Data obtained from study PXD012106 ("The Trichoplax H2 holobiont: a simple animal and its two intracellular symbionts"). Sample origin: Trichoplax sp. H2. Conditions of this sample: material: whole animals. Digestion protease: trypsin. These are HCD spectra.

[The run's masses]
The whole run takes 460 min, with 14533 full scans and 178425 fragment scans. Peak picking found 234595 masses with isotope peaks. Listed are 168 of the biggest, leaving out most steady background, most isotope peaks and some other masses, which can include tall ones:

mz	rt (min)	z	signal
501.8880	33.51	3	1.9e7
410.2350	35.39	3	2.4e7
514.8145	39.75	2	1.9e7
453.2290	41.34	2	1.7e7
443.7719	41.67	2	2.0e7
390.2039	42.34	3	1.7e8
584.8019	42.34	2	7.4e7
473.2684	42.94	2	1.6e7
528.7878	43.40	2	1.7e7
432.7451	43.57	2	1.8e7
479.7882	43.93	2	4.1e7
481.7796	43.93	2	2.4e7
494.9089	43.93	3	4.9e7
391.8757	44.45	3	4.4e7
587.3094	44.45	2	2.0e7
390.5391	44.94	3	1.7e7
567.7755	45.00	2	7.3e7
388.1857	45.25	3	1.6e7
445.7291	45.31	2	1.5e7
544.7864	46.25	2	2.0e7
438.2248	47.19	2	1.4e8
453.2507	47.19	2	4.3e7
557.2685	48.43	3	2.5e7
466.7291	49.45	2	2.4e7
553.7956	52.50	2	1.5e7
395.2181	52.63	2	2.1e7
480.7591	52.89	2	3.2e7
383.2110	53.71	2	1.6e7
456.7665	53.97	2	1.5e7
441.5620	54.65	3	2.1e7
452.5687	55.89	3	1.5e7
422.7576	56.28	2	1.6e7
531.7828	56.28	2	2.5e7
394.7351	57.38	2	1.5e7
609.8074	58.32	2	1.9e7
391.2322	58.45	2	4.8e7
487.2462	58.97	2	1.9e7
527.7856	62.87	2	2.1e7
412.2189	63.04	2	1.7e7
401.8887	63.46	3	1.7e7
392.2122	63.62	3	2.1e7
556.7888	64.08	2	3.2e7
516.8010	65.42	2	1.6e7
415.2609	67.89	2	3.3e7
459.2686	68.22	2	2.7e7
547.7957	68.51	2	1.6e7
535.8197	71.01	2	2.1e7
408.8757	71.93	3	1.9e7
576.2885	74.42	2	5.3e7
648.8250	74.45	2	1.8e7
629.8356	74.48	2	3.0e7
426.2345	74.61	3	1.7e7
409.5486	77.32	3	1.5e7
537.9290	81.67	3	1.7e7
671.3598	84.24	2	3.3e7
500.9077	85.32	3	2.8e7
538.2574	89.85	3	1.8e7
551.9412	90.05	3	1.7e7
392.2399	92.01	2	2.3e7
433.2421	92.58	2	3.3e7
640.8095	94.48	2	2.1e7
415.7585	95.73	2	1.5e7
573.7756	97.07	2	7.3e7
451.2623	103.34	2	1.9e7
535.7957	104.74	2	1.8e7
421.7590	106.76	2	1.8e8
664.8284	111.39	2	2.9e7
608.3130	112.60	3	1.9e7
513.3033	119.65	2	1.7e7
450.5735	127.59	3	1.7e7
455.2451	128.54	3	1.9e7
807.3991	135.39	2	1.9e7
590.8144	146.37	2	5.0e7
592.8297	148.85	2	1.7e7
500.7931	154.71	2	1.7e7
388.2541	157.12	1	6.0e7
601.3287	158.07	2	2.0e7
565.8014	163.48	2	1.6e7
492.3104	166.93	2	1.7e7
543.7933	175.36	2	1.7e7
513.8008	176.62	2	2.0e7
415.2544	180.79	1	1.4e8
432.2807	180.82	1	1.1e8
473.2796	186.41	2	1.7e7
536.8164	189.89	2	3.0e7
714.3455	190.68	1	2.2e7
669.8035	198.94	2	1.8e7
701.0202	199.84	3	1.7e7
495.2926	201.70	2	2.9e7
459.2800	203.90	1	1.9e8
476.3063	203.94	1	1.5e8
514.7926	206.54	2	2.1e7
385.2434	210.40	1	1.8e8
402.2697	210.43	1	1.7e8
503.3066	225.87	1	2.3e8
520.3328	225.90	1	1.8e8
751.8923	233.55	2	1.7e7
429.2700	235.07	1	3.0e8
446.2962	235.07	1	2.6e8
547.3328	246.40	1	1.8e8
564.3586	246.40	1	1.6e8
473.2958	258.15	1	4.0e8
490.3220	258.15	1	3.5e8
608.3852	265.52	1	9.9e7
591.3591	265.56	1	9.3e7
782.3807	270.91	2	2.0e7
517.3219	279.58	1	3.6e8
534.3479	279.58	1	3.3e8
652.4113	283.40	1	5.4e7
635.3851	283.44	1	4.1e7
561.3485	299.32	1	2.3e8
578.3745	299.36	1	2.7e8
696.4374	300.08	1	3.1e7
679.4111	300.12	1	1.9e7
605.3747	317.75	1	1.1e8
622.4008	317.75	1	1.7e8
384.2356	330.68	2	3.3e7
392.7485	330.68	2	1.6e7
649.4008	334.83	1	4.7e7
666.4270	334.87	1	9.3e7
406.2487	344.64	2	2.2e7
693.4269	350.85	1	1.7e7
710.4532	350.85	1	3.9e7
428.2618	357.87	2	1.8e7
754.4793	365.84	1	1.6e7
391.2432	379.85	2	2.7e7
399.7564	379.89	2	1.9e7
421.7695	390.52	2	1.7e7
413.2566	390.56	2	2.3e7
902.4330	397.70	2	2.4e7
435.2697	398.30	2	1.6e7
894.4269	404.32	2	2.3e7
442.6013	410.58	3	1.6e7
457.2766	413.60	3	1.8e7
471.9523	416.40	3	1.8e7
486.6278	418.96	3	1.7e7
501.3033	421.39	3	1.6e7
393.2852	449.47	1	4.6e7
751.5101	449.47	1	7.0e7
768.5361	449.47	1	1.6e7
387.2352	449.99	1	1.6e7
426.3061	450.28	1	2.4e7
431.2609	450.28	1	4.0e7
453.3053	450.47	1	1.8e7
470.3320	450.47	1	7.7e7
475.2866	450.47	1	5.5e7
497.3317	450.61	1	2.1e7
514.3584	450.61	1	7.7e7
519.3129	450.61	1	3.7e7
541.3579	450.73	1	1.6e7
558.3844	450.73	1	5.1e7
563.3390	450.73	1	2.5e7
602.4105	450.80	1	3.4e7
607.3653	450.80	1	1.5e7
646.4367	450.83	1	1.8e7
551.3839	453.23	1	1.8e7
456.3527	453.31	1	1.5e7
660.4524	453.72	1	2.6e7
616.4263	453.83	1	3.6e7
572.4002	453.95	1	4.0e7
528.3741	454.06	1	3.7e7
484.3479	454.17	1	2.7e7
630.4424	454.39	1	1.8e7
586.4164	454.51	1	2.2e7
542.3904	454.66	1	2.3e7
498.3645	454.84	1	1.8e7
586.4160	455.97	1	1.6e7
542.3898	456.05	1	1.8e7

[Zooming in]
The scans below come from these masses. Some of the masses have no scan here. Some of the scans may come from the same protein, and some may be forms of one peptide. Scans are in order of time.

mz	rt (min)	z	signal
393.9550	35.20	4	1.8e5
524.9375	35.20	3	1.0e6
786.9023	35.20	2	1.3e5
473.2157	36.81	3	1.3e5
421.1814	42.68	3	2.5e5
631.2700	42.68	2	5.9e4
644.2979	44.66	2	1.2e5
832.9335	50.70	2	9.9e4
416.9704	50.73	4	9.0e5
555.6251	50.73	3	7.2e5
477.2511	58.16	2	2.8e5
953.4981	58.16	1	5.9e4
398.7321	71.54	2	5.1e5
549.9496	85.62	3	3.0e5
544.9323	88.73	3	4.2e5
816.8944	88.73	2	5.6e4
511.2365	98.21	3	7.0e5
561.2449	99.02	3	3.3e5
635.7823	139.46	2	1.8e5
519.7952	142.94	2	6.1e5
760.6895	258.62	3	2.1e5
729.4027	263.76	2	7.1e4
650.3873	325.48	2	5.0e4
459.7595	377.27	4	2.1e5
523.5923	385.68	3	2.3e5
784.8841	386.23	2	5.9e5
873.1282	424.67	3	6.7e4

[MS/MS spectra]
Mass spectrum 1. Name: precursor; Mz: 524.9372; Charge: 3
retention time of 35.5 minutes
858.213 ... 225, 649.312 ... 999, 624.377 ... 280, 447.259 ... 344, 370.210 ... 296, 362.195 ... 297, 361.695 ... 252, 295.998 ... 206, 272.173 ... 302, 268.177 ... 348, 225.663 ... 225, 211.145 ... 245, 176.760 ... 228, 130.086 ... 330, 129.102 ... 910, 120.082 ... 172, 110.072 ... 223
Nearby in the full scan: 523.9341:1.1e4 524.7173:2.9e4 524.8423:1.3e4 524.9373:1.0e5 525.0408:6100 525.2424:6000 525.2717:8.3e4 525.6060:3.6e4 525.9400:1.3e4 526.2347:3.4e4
Proposed sequence: KRPLEDGQSDTQAK [0.90]
Fragment annotation: y6 649.312, y1-H2O 129.102, b2-NH3 268.177, y4 447.259, y1-NH3 130.086, b6²⁺ 370.210, b5 624.377, b6-NH3²⁺ 361.695, internal PL 211.145

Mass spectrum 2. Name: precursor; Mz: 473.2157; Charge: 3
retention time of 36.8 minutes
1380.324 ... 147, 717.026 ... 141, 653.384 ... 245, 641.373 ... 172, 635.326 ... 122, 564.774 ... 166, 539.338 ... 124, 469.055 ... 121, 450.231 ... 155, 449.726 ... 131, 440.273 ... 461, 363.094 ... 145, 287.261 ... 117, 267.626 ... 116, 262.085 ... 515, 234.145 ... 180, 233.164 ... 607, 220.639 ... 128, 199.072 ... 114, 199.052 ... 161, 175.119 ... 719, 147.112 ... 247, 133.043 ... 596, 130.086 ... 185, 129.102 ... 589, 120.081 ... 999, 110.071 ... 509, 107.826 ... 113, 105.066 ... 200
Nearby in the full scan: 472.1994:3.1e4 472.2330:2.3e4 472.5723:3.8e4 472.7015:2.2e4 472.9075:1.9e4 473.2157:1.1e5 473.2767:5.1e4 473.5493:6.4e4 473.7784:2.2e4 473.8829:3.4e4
Proposed sequence: C(+57.02)ESC(+57.02)DINVHKR [0.99]
Fragment annotation: y1 175.119, a1 133.043, a2 262.085, imm H 110.071, y3 440.273, y5 653.384, y9²⁺ 564.774, internal SC(+57.02)D 363.094, y3²⁺ 220.639, y4 539.338

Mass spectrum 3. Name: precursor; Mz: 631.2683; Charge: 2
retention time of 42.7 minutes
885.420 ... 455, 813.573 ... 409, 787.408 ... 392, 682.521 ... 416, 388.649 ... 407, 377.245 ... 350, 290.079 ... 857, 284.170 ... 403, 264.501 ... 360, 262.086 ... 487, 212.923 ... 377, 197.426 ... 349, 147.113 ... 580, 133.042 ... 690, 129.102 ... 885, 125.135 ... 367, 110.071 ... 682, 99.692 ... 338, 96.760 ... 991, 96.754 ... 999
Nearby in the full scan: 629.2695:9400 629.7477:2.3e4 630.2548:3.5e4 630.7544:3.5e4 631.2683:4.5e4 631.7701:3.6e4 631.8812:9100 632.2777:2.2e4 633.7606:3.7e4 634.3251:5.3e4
Proposed sequence: C(+57.02)ESC(+57.02)DINVHK [0.90]
Fragment annotation: y1-H2O 129.102, b2 290.079, a1 133.042, imm H 110.071, y1 147.113, a2 262.086, y7 885.420, y2 284.170

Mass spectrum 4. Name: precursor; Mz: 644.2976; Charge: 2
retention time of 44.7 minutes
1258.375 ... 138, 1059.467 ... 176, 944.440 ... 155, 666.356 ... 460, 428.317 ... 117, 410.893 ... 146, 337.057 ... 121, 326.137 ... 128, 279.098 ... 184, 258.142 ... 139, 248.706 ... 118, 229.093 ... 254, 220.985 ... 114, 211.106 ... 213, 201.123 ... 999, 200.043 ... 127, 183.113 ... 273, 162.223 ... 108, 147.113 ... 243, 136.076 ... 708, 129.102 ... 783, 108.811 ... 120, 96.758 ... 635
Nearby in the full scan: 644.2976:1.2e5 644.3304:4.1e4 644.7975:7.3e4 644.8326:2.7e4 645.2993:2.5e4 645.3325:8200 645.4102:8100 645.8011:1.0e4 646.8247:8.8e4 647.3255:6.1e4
Proposed sequence: no confident match

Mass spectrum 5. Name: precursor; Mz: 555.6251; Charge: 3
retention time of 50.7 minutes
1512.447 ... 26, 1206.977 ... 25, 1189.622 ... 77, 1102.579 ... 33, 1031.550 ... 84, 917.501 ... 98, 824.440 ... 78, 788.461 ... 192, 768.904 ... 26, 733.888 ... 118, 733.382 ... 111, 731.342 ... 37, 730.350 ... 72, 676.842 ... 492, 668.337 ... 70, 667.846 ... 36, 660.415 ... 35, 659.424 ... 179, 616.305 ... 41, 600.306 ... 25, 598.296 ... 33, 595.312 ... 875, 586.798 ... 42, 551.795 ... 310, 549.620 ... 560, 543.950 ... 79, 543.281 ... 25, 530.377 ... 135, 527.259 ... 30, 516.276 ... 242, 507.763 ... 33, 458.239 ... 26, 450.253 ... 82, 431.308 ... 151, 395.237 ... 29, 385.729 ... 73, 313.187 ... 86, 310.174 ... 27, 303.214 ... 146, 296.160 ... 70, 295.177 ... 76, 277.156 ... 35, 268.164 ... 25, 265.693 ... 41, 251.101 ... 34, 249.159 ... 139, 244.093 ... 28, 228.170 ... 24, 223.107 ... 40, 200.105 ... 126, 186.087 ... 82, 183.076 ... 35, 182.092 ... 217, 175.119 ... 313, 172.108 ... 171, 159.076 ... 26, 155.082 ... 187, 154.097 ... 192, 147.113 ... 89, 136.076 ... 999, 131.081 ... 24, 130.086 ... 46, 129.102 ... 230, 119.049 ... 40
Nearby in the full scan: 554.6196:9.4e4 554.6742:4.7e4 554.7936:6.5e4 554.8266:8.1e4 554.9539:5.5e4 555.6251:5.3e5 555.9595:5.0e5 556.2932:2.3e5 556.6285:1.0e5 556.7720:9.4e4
Proposed sequence: QALYSANEEEVKKR [0.99]
Fragment annotation: imm Y 136.076, y10²⁺ 595.312, precursor-H2O³⁺ 549.620, y11²⁺ 676.842, y1 175.119, y9²⁺ 551.795, y8²⁺ 516.276, b2-H2O 182.092, y6 788.461, y5 659.424, a2 172.108, y3 431.308, y2 303.214, internal LY-CO 249.159, y4 530.377, b2 200.105, y12²⁺ isotope 733.888, y12²⁺ 733.382, y7 917.501, b3 313.187, y8 1031.550, y7-H2O²⁺ 450.253, internal AN 186.087, y10 1189.622, b3-H2O 295.177, y6-H2O²⁺ 385.729, b7-H2O 730.350, y11-NH3²⁺ 668.337, b3-NH3 296.160, y10-NH3²⁺ 586.798, y4²⁺ 265.693, b6-H2O 616.305, internal YS-CO 223.107, b7-NH3 731.342, y11-H2O²⁺ 667.846, internal LY 277.156, b2-NH3 183.076, internal YS 251.101, y8-NH3²⁺ 507.763, y9 1102.579, internal NE 244.093, y13²⁺ 768.904, internal SA 159.076, b4-H2O 458.239, y9-NH3²⁺ 543.281, internal SA-CO 131.081, internal VK 228.170

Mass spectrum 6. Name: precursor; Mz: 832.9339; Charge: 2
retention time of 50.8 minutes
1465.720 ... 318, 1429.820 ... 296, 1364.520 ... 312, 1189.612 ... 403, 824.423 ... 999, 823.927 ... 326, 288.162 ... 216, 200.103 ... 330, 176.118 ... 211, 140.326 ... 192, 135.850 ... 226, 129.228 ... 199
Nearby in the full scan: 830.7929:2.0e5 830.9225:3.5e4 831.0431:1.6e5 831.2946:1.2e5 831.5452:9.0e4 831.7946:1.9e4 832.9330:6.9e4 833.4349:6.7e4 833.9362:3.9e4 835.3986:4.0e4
Proposed sequence: QALYSANEEEVKKR [0.60]
Fragment annotation: precursor-NH3²⁺ 824.423, y10 1189.612, b2 200.103, precursor-H2O²⁺ 823.927

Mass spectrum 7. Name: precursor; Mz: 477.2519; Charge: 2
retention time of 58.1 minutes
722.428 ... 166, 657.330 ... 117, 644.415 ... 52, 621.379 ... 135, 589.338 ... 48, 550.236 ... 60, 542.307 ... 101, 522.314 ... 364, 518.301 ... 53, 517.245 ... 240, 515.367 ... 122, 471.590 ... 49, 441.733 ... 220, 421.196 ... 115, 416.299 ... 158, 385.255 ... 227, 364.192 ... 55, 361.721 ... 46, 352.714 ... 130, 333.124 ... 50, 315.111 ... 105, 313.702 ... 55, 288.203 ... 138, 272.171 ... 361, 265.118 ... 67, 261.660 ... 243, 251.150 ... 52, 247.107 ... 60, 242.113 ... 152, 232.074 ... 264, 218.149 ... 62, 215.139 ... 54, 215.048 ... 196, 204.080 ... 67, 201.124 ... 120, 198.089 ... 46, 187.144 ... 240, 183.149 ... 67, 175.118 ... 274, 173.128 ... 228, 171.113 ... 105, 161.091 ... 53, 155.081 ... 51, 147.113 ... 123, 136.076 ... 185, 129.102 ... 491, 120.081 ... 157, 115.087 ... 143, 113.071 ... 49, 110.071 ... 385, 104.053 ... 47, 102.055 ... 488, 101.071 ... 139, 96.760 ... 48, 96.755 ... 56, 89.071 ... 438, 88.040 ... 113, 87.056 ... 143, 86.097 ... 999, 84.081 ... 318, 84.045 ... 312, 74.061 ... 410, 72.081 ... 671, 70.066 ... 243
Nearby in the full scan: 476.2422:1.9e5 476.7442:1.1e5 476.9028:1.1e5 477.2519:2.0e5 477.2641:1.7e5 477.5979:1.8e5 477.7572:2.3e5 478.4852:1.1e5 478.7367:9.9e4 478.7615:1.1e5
Proposed sequence: AC(+57.02)TVHLPR [0.99]
Fragment annotation: imm L/I 86.097, imm V 72.081, imm T 74.061, imm H 110.071, y4 522.314, y2 272.171, y1 175.118, b2 232.074, imm P 70.066, y4²⁺ 261.660, internal TV-CO 173.128, y3 385.255, y7²⁺ 441.733, y6 722.428, y5 621.379, y6-H2O²⁺ 352.714, internal TV 201.124, b3-H2O 315.111, a2 204.080, internal HL 251.150, b3 333.124, y6²⁺ 361.721

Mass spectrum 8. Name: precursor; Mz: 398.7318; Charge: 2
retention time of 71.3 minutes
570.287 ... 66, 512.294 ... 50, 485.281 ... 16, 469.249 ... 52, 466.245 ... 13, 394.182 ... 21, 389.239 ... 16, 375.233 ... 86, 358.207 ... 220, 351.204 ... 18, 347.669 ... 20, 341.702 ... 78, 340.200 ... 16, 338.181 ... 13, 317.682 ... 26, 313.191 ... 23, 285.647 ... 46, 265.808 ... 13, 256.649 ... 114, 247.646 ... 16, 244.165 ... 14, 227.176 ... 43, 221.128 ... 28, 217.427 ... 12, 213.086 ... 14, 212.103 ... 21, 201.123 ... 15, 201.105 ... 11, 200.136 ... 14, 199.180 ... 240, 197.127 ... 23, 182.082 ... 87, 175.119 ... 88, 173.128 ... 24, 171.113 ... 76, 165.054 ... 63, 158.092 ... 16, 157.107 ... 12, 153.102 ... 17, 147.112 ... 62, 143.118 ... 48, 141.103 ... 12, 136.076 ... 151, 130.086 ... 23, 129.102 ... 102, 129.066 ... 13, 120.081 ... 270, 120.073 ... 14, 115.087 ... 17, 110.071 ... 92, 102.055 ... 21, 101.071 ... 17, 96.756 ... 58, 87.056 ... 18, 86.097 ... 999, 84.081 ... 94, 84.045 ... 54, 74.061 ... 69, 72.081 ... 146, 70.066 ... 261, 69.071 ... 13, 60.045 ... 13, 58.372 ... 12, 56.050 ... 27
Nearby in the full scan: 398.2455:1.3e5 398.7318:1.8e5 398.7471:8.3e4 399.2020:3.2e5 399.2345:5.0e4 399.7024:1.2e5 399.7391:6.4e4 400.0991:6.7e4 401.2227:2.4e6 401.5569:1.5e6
Proposed sequence: no peptide assigned

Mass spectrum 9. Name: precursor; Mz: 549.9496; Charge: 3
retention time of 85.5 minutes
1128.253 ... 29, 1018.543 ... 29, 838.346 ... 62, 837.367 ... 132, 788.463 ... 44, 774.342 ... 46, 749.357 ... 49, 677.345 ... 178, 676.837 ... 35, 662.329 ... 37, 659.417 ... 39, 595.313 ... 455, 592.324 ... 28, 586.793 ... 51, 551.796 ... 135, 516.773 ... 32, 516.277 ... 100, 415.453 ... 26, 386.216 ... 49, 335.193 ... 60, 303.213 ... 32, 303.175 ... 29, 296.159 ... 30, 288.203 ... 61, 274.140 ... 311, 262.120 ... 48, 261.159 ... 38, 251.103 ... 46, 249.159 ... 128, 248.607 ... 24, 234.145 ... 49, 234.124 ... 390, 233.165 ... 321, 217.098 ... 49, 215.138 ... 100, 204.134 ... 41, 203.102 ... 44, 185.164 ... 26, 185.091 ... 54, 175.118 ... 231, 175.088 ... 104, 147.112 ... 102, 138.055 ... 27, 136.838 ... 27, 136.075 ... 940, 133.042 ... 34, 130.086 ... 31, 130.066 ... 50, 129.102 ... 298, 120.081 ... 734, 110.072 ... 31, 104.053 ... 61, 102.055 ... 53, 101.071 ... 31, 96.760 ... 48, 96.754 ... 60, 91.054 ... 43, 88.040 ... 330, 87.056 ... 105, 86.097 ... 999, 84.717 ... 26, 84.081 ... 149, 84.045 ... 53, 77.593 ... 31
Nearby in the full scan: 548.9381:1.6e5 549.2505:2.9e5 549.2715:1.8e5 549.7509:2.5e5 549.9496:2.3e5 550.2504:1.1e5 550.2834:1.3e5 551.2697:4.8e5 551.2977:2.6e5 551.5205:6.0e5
Relative to scan 5, this peptide measures about 17.03 Da lighter. Recurring here: that scan's y1, y2, y5, y6, y8²⁺, y9²⁺, y10²⁺ and y11²⁺. Shifted by that mass: scan 5's b3 to 296.159.
Proposed sequence: (-17.03)-QALYSANEEEVKKR [0.99]
Fragment annotation: imm L/I 86.097, imm Y 136.075, y10²⁺ 595.313, y1 175.118, imm K-NH3 84.081, y9²⁺ 551.796, imm N 87.056, y8²⁺ 516.277, imm E 102.055, a1 84.045, y10-NH3²⁺ 586.793, y6-NH3²⁺ 386.216, y6 788.463, y5 659.417, y11²⁺ 676.837, y2 303.213, imm Q 101.071, b3 296.159

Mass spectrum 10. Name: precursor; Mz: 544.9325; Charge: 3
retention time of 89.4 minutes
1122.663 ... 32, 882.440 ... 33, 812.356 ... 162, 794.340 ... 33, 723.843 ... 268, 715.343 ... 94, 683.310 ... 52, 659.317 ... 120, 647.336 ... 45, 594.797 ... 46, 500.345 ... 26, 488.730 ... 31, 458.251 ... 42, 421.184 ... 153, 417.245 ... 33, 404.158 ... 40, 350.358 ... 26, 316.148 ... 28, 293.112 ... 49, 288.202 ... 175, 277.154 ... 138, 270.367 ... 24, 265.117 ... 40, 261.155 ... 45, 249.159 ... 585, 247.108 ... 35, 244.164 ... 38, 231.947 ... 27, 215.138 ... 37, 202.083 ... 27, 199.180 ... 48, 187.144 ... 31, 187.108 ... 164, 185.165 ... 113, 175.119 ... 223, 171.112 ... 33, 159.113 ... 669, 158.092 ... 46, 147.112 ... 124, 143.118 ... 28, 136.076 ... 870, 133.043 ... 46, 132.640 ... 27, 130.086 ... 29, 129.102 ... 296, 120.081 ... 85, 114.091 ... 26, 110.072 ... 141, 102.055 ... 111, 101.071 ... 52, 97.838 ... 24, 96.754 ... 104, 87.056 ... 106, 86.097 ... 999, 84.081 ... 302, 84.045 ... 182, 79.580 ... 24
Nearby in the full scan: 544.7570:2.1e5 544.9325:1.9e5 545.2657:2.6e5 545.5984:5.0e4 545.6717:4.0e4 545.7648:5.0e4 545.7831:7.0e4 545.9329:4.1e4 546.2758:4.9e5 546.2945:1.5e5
Proposed sequence: SVEESGENRIDEIR [0.99]
Fragment annotation: imm L/I 86.097, a2 159.113, y12²⁺ 723.843, y1 175.119, imm E-H2O 84.045, y2 288.202, b2 187.108, y11²⁺ 659.317, imm E 102.055, imm N 87.056, y1-NH3 158.092, y10²⁺ 594.797, y7²⁺ 458.251, y3 417.245, b3 316.148

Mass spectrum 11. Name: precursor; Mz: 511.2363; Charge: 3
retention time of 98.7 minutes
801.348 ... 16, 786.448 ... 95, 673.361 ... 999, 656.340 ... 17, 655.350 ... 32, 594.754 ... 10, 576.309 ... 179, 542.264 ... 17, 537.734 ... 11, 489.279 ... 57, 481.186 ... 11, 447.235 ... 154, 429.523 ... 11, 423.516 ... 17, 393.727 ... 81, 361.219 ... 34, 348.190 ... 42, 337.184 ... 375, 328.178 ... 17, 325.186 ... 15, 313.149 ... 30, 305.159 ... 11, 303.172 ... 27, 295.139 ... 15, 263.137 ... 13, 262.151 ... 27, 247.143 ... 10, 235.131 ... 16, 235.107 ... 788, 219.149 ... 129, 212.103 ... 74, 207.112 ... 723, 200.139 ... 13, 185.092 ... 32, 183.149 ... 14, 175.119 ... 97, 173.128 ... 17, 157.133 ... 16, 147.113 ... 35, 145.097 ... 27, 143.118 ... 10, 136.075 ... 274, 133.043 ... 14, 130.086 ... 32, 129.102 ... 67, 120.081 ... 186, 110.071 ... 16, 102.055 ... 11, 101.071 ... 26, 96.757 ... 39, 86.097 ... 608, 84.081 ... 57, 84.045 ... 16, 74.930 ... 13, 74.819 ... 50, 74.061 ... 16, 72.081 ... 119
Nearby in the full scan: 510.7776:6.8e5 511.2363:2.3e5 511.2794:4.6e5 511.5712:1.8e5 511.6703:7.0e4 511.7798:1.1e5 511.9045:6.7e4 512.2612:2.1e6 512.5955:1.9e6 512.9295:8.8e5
Proposed sequence: FVPNLC(+57.02)GSDHTER [0.99]
Fragment annotation: imm L/I 86.097, imm F 120.081, a2 219.149, imm V 72.081, y1 175.119, y4 542.264, y7 801.348, imm T 74.061, imm H 110.071, imm E-H2O 84.045, internal PNL 325.186, imm C(cam) 133.043, y9²⁺ 537.734, y8²⁺ 481.186, imm E 102.055, b2 247.143, y10²⁺ 594.754
Further peaks fit a co-eluting peptide: AYLPSQVSR (2+, m/z 510.78): b2 235.107, y2 262.151, b3 348.190, y3 361.219, y4 489.279, y5 576.309, y6 673.361, y7 786.448

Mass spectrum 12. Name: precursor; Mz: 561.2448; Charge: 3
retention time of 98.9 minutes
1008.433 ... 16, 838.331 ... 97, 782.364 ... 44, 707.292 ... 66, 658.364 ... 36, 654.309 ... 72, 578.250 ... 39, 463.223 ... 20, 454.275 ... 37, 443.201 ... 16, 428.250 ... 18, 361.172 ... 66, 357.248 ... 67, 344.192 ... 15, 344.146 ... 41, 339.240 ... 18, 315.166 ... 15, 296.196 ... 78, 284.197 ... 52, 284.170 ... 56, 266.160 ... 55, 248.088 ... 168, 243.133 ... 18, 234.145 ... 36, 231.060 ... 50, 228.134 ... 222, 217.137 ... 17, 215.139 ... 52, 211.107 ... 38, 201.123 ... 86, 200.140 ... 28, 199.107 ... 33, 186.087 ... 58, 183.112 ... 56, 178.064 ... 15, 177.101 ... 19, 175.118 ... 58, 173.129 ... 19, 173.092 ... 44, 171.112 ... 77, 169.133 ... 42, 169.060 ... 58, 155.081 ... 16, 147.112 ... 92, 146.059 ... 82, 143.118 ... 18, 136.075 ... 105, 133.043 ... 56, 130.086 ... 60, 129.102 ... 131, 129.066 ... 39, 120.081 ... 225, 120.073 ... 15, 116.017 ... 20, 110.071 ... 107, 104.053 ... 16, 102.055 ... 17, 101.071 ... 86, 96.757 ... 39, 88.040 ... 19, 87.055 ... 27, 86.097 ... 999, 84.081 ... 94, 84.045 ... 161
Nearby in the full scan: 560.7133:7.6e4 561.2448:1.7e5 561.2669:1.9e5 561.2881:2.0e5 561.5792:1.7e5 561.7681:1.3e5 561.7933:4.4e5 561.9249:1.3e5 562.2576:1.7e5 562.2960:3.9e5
Proposed sequence: QGFQC(+57.02)QDC(+57.02)GFAVHK [0.90]
Fragment annotation: imm F 120.081, imm Q-NH3 84.045, y1-H2O 129.102, imm H 110.071, imm K-NH3 84.081, y1 147.112, a1 101.071, y1-NH3 130.086, b2-NH3 169.060, b2 186.087, imm C(cam) 133.043, y2 284.170, y2-H2O 266.160, y4 454.275, y6 658.364, imm D 88.040, b4-H2O 443.201
Further peaks fit a co-eluting peptide: LGIMEDSSNR (2+, m/z 561.27): b2 171.112, y1 175.118, b3 284.197, y4 463.223, y5 578.250, y6 707.292, y7 838.331, y9 1008.433

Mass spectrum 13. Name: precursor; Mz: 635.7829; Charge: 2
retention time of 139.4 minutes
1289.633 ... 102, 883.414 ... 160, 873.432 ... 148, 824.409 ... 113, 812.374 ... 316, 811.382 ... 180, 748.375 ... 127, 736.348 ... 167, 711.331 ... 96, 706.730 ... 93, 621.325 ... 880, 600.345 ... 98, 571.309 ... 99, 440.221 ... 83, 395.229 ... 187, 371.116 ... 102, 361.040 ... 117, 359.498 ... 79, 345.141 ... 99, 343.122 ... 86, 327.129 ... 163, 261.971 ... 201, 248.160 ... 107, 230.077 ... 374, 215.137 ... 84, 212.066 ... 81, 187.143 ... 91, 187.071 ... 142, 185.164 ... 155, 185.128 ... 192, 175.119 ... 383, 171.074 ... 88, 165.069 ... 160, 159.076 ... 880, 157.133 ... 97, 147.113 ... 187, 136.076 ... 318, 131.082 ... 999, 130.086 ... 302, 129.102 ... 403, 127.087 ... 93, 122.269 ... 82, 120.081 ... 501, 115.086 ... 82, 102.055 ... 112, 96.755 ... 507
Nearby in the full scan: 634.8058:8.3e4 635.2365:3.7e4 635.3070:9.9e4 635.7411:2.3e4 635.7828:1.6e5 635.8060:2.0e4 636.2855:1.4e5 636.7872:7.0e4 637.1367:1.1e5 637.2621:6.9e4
Proposed sequence: SADNFDPEFTK [0.99]
Fragment annotation: a2 131.082, b2 159.076, y5 621.325, imm F 120.081, y1-H2O 129.102, internal DN 230.077, y1-NH3 130.086, y1 147.113, y3 395.229, y6 736.348, y7 883.414, internal AD 187.071, imm E 102.055, y2 248.160, b4-NH3 371.116

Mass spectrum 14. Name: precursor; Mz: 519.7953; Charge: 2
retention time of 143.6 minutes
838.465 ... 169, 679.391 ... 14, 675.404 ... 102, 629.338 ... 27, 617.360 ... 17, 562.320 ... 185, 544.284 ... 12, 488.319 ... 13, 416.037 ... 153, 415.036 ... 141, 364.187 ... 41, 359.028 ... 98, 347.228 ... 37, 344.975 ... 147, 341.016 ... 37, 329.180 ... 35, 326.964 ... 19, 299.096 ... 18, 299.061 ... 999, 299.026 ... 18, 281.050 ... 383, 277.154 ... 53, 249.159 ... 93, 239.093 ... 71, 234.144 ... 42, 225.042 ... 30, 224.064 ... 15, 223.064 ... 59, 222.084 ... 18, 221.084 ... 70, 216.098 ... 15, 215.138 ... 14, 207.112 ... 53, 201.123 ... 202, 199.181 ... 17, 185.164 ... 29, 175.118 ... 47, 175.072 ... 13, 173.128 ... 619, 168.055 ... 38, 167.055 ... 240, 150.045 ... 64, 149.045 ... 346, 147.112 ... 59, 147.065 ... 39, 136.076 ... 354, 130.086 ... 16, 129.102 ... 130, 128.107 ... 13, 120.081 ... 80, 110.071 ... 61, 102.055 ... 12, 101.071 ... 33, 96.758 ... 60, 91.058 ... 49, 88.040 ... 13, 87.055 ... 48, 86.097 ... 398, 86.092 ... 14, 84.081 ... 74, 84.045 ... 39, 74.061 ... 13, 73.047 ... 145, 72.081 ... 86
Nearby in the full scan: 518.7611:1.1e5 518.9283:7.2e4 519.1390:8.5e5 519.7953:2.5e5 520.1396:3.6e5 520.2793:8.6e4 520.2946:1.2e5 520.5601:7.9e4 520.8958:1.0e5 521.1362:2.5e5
Proposed sequence: SLYISQLSK [0.99]
Fragment annotation: a2 173.128, imm L/I 86.097, imm Y 136.076, b2 201.123, y5 562.320, y7 838.465, y1-H2O 129.102, y6 675.404, imm K-NH3 84.081, y1 147.112, y2 234.144, b3 364.187, imm Q-NH3 84.045, y3 347.228, internal ISQ 329.180, imm Q 101.071, y1-NH3 130.086

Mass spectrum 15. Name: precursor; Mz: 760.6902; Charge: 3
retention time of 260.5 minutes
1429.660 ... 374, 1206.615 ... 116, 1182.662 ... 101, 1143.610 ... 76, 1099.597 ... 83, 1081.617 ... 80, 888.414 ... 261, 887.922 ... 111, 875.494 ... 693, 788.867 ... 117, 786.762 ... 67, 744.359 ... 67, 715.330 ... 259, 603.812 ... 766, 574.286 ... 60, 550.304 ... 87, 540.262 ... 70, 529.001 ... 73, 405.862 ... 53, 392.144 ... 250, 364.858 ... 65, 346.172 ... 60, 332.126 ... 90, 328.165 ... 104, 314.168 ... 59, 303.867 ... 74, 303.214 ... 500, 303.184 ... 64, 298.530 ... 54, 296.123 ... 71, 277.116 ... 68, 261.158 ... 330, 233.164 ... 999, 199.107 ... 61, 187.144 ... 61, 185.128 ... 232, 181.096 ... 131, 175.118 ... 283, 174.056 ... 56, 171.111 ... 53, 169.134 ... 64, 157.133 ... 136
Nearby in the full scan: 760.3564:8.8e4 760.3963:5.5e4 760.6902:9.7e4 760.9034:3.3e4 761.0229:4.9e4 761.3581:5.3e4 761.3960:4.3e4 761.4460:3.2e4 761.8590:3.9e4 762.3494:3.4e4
Proposed sequence: not identified

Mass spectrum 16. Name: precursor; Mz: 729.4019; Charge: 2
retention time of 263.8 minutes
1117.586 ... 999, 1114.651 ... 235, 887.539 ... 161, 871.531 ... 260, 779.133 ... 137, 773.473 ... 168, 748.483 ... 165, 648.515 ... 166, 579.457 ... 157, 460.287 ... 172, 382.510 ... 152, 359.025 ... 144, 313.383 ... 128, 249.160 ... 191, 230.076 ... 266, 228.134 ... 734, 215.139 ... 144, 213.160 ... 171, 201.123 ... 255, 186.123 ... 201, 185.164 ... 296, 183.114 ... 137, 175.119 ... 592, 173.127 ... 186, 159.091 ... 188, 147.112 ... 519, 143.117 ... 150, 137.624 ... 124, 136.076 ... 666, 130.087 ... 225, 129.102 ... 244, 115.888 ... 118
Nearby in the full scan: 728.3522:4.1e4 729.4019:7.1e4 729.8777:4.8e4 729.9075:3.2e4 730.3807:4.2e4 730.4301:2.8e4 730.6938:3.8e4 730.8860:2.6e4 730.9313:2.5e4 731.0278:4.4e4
Proposed sequence: GGIIDDNSLITAIR [0.90]
Fragment annotation: y10 1117.586, b3 228.134, y1 175.119, y4 460.287

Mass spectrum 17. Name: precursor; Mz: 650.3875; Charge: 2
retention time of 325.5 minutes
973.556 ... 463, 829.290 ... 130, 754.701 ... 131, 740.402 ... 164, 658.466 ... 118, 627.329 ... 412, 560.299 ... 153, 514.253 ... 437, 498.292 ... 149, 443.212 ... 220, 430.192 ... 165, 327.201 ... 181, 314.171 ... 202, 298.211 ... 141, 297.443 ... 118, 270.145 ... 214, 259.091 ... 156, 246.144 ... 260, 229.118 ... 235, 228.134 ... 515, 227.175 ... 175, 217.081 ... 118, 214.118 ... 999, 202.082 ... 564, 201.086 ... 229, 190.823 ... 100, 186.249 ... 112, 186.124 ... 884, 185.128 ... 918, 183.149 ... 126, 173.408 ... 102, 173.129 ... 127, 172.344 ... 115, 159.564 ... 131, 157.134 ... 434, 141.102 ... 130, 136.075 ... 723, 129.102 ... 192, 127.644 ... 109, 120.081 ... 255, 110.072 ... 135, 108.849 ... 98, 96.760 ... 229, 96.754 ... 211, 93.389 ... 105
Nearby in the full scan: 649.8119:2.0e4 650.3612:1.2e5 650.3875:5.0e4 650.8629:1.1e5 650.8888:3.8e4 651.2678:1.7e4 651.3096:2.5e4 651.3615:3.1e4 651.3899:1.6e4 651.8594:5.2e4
Proposed sequence: NVIPIFDQILK [0.60]
Fragment annotation: b2 214.118, a2 186.124, y8 973.556, imm F 120.081, y1-H2O 129.102, b3 327.201

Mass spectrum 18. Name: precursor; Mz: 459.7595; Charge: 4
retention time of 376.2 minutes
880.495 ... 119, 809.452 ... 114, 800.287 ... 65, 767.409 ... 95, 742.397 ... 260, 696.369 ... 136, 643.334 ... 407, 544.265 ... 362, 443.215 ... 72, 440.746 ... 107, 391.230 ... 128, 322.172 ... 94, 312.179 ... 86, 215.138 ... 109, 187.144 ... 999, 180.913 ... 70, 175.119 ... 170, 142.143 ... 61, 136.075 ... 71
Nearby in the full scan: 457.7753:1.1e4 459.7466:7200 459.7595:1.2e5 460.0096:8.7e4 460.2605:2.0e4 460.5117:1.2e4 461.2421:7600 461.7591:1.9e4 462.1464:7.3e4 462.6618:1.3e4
Proposed sequence: TLLDRVPDLAVVTMHR [0.90]
Fragment annotation: a2 187.144, y5 643.334, y4 544.265, y6 742.397, y1 175.119, b2 215.138, y5²⁺ 322.172, y2 312.179, y3 443.215

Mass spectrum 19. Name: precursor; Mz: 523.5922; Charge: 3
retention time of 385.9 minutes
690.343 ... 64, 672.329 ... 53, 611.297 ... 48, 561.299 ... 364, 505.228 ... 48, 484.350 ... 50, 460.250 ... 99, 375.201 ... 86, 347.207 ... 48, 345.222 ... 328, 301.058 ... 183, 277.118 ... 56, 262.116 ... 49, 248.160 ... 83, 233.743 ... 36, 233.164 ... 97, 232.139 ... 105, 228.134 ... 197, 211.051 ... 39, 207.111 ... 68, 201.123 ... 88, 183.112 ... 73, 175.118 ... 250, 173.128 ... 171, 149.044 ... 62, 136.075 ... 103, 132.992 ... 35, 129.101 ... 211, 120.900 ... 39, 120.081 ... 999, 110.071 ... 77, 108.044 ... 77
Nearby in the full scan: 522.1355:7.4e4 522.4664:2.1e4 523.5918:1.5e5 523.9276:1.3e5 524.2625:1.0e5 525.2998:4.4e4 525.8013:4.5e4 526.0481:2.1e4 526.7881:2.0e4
Proposed sequence: LNFLEDFETDIGR [0.99]
Fragment annotation: imm F 120.081, y5 561.299, y3 345.222, y1 175.118, b2 228.134, y2 232.139, y4 460.250, b3 375.201, y6 690.343, internal FE 277.118, y6-H2O 672.329, internal NF 262.116, internal FLED 505.228, a3 347.207

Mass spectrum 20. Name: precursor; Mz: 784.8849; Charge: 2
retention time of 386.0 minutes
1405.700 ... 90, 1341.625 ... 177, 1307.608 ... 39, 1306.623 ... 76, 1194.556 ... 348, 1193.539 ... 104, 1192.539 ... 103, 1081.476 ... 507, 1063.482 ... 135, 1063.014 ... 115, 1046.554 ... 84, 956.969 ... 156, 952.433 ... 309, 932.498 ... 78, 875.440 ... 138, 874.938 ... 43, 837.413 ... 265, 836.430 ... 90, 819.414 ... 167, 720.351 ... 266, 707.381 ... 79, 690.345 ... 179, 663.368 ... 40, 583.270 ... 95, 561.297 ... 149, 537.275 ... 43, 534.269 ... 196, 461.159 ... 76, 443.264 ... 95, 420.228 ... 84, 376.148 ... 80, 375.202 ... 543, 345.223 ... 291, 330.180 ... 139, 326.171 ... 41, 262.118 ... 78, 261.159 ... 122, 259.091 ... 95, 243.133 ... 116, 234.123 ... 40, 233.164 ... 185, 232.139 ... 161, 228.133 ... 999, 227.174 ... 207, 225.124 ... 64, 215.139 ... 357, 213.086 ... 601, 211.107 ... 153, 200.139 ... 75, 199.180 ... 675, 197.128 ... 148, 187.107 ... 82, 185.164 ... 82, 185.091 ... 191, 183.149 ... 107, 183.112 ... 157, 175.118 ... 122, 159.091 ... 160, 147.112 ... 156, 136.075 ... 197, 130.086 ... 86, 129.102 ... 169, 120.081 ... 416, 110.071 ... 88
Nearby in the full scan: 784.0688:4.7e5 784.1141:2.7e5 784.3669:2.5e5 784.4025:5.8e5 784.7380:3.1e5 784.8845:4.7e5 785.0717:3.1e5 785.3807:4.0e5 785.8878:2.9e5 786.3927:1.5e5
The same neutral mass as scan 19, in a different charge state and at about the same time. The peaks in common include scan 19's b2, b3, y1, y2, y3, y5 and y6.
Proposed sequence: LNFLEDFETDIGR [0.99]
Fragment annotation: b2 228.133, b3 375.202, y9 1081.476, imm F 120.081, internal LE-CO 215.139, y10 1194.556, y8 952.433, y3 345.223, y7 837.413, internal FL-CO 233.164, y6 690.345, y11 1341.625, y2 232.139, b2-NH3 211.107, y5 561.297, internal FL 261.159, y1 175.118, internal LE 243.133, internal NF 262.118, a2 200.139, internal LE-H2O 225.124, internal NF-CO 234.123
Further peaks fit a co-eluting peptide: ILPDYPYRDDGLLVWNC(+57.02)IK (3+, m/z 784.07): y1 147.112, b2 227.174, y3 420.228, y4 534.269, y5 720.351, y6 819.414, y7 932.498

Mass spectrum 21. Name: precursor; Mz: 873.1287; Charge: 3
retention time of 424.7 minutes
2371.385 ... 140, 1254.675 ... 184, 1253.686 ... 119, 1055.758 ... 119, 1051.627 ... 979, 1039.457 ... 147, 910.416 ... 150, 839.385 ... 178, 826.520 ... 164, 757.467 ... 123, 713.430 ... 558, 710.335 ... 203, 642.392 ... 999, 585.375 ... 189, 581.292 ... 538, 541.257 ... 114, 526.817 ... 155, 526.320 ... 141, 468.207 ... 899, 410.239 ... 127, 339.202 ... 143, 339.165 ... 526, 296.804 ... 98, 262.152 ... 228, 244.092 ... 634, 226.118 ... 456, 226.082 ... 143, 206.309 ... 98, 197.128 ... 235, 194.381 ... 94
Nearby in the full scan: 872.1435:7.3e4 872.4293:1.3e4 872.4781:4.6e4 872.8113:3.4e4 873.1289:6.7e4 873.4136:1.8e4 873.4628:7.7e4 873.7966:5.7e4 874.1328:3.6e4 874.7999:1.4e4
Proposed sequence: (-17.03)-QINELEEAEVLISDPQLAGPLLSR [0.98]
Fragment annotation: y6 642.392, y10 1051.627, b4 468.207, internal NE 244.092, y7 713.430, b5 581.292, b3 339.165, internal PQ 226.118, a2 197.128, y2 262.152, b6 710.335, y5 585.375, b7 839.385, y8 826.520, y10²⁺ isotope 526.817, b8 910.416, b9 1039.457, internal NE-H2O 226.082, internal PQL 339.202, y10²⁺ 526.320, internal PQLA 410.239, y12 1253.686

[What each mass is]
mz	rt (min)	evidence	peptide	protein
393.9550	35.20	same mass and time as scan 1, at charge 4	KRPLEDGQSDTQAK	Suppressor of forked domain-containing protein (B3S6E7)
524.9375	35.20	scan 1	KRPLEDGQSDTQAK	Suppressor of forked domain-containing protein (B3S6E7)
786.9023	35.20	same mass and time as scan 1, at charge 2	KRPLEDGQSDTQAK	Suppressor of forked domain-containing protein (B3S6E7)
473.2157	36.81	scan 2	C(+57.02)ESC(+57.02)DINVHKR	Protein kinase C (B3RQ26)
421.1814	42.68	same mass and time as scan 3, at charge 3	C(+57.02)ESC(+57.02)DINVHK	Protein kinase C (B3RQ26)
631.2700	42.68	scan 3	C(+57.02)ESC(+57.02)DINVHK	Protein kinase C (B3RQ26)
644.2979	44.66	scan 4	unlabelled	-
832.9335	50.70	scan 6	QALYSANEEEVKKR (uncertain)	Suppressor of forked domain-containing protein (B3S6E7), if the peptide is right
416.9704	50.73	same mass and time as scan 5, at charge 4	QALYSANEEEVKKR	Suppressor of forked domain-containing protein (B3S6E7)
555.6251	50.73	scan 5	QALYSANEEEVKKR	Suppressor of forked domain-containing protein (B3S6E7)
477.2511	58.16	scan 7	AC(+57.02)TVHLPR	Suppressor of forked domain-containing protein (B3S6E7)
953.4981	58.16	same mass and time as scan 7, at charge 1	AC(+57.02)TVHLPR	Suppressor of forked domain-containing protein (B3S6E7)
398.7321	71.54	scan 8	unlabelled	-
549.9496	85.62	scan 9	(-17.03)-QALYSANEEEVKKR	Suppressor of forked domain-containing protein (B3S6E7)
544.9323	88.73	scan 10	SVEESGENRIDEIR	Suppressor of forked domain-containing protein (B3S6E7)
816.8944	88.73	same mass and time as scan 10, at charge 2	SVEESGENRIDEIR	Suppressor of forked domain-containing protein (B3S6E7)
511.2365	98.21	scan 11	FVPNLC(+57.02)GSDHTER	Protein kinase C (B3RQ26)
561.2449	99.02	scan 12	QGFQC(+57.02)QDC(+57.02)GFAVHK	Protein kinase C (B3RQ26)
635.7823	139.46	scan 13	SADNFDPEFTK	Protein kinase C (B3RQ26)
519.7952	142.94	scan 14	SLYISQLSK	Suppressor of forked domain-containing protein (B3S6E7)
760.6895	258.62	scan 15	unlabelled	-
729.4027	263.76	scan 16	GGIIDDNSLITAIR	D-isomer specific 2-hydroxyacid dehydrogenase NAD-binding domain-containing protein (B3RQ32)
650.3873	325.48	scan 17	NVIPIFDQILK (uncertain)	Suppressor of forked domain-containing protein (B3S6E7), if the peptide is right
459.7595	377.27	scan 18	TLLDRVPDLAVVTMHR	Suppressor of forked domain-containing protein (B3S6E7)
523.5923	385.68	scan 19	LNFLEDFETDIGR	Suppressor of forked domain-containing protein (B3S6E7)
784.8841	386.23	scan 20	LNFLEDFETDIGR	Suppressor of forked domain-containing protein (B3S6E7)
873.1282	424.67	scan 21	(-17.03)-QINELEEAEVLISDPQLAGPLLSR	D-isomer specific 2-hydroxyacid dehydrogenase NAD-binding domain-containing protein (B3RQ32)

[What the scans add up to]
- Scans 1, 5, 7, 9, 10, 14, 18, 19 and 20: 7 peptides of Suppressor of forked domain-containing protein (TRIADDRAFT_59779, B3S6E7, Trichoplax adhaerens). These scans cover residues 130-143, 250-263, 344-351, 378-393, 424-432, 487-499 and 523-536 of its 599 residues. Scans 6 and 17 may belong here too.
- Scans 2, 3, 11, 12 and 13: 5 peptides of Protein kinase C (TRIADDRAFT_20496, B3RQ26, Trichoplax adhaerens). These scans cover residues 57-70, 124-134, 138-150 and 612-622 of its 657 residues.
- Scans 16 and 21: 2 peptides of D-isomer specific 2-hydroxyacid dehydrogenase NAD-binding domain-containing protein (TRIADDRAFT_53759, B3RQ32, Trichoplax adhaerens). These scans cover residues 121-144 and 318-331 of its 402 residues.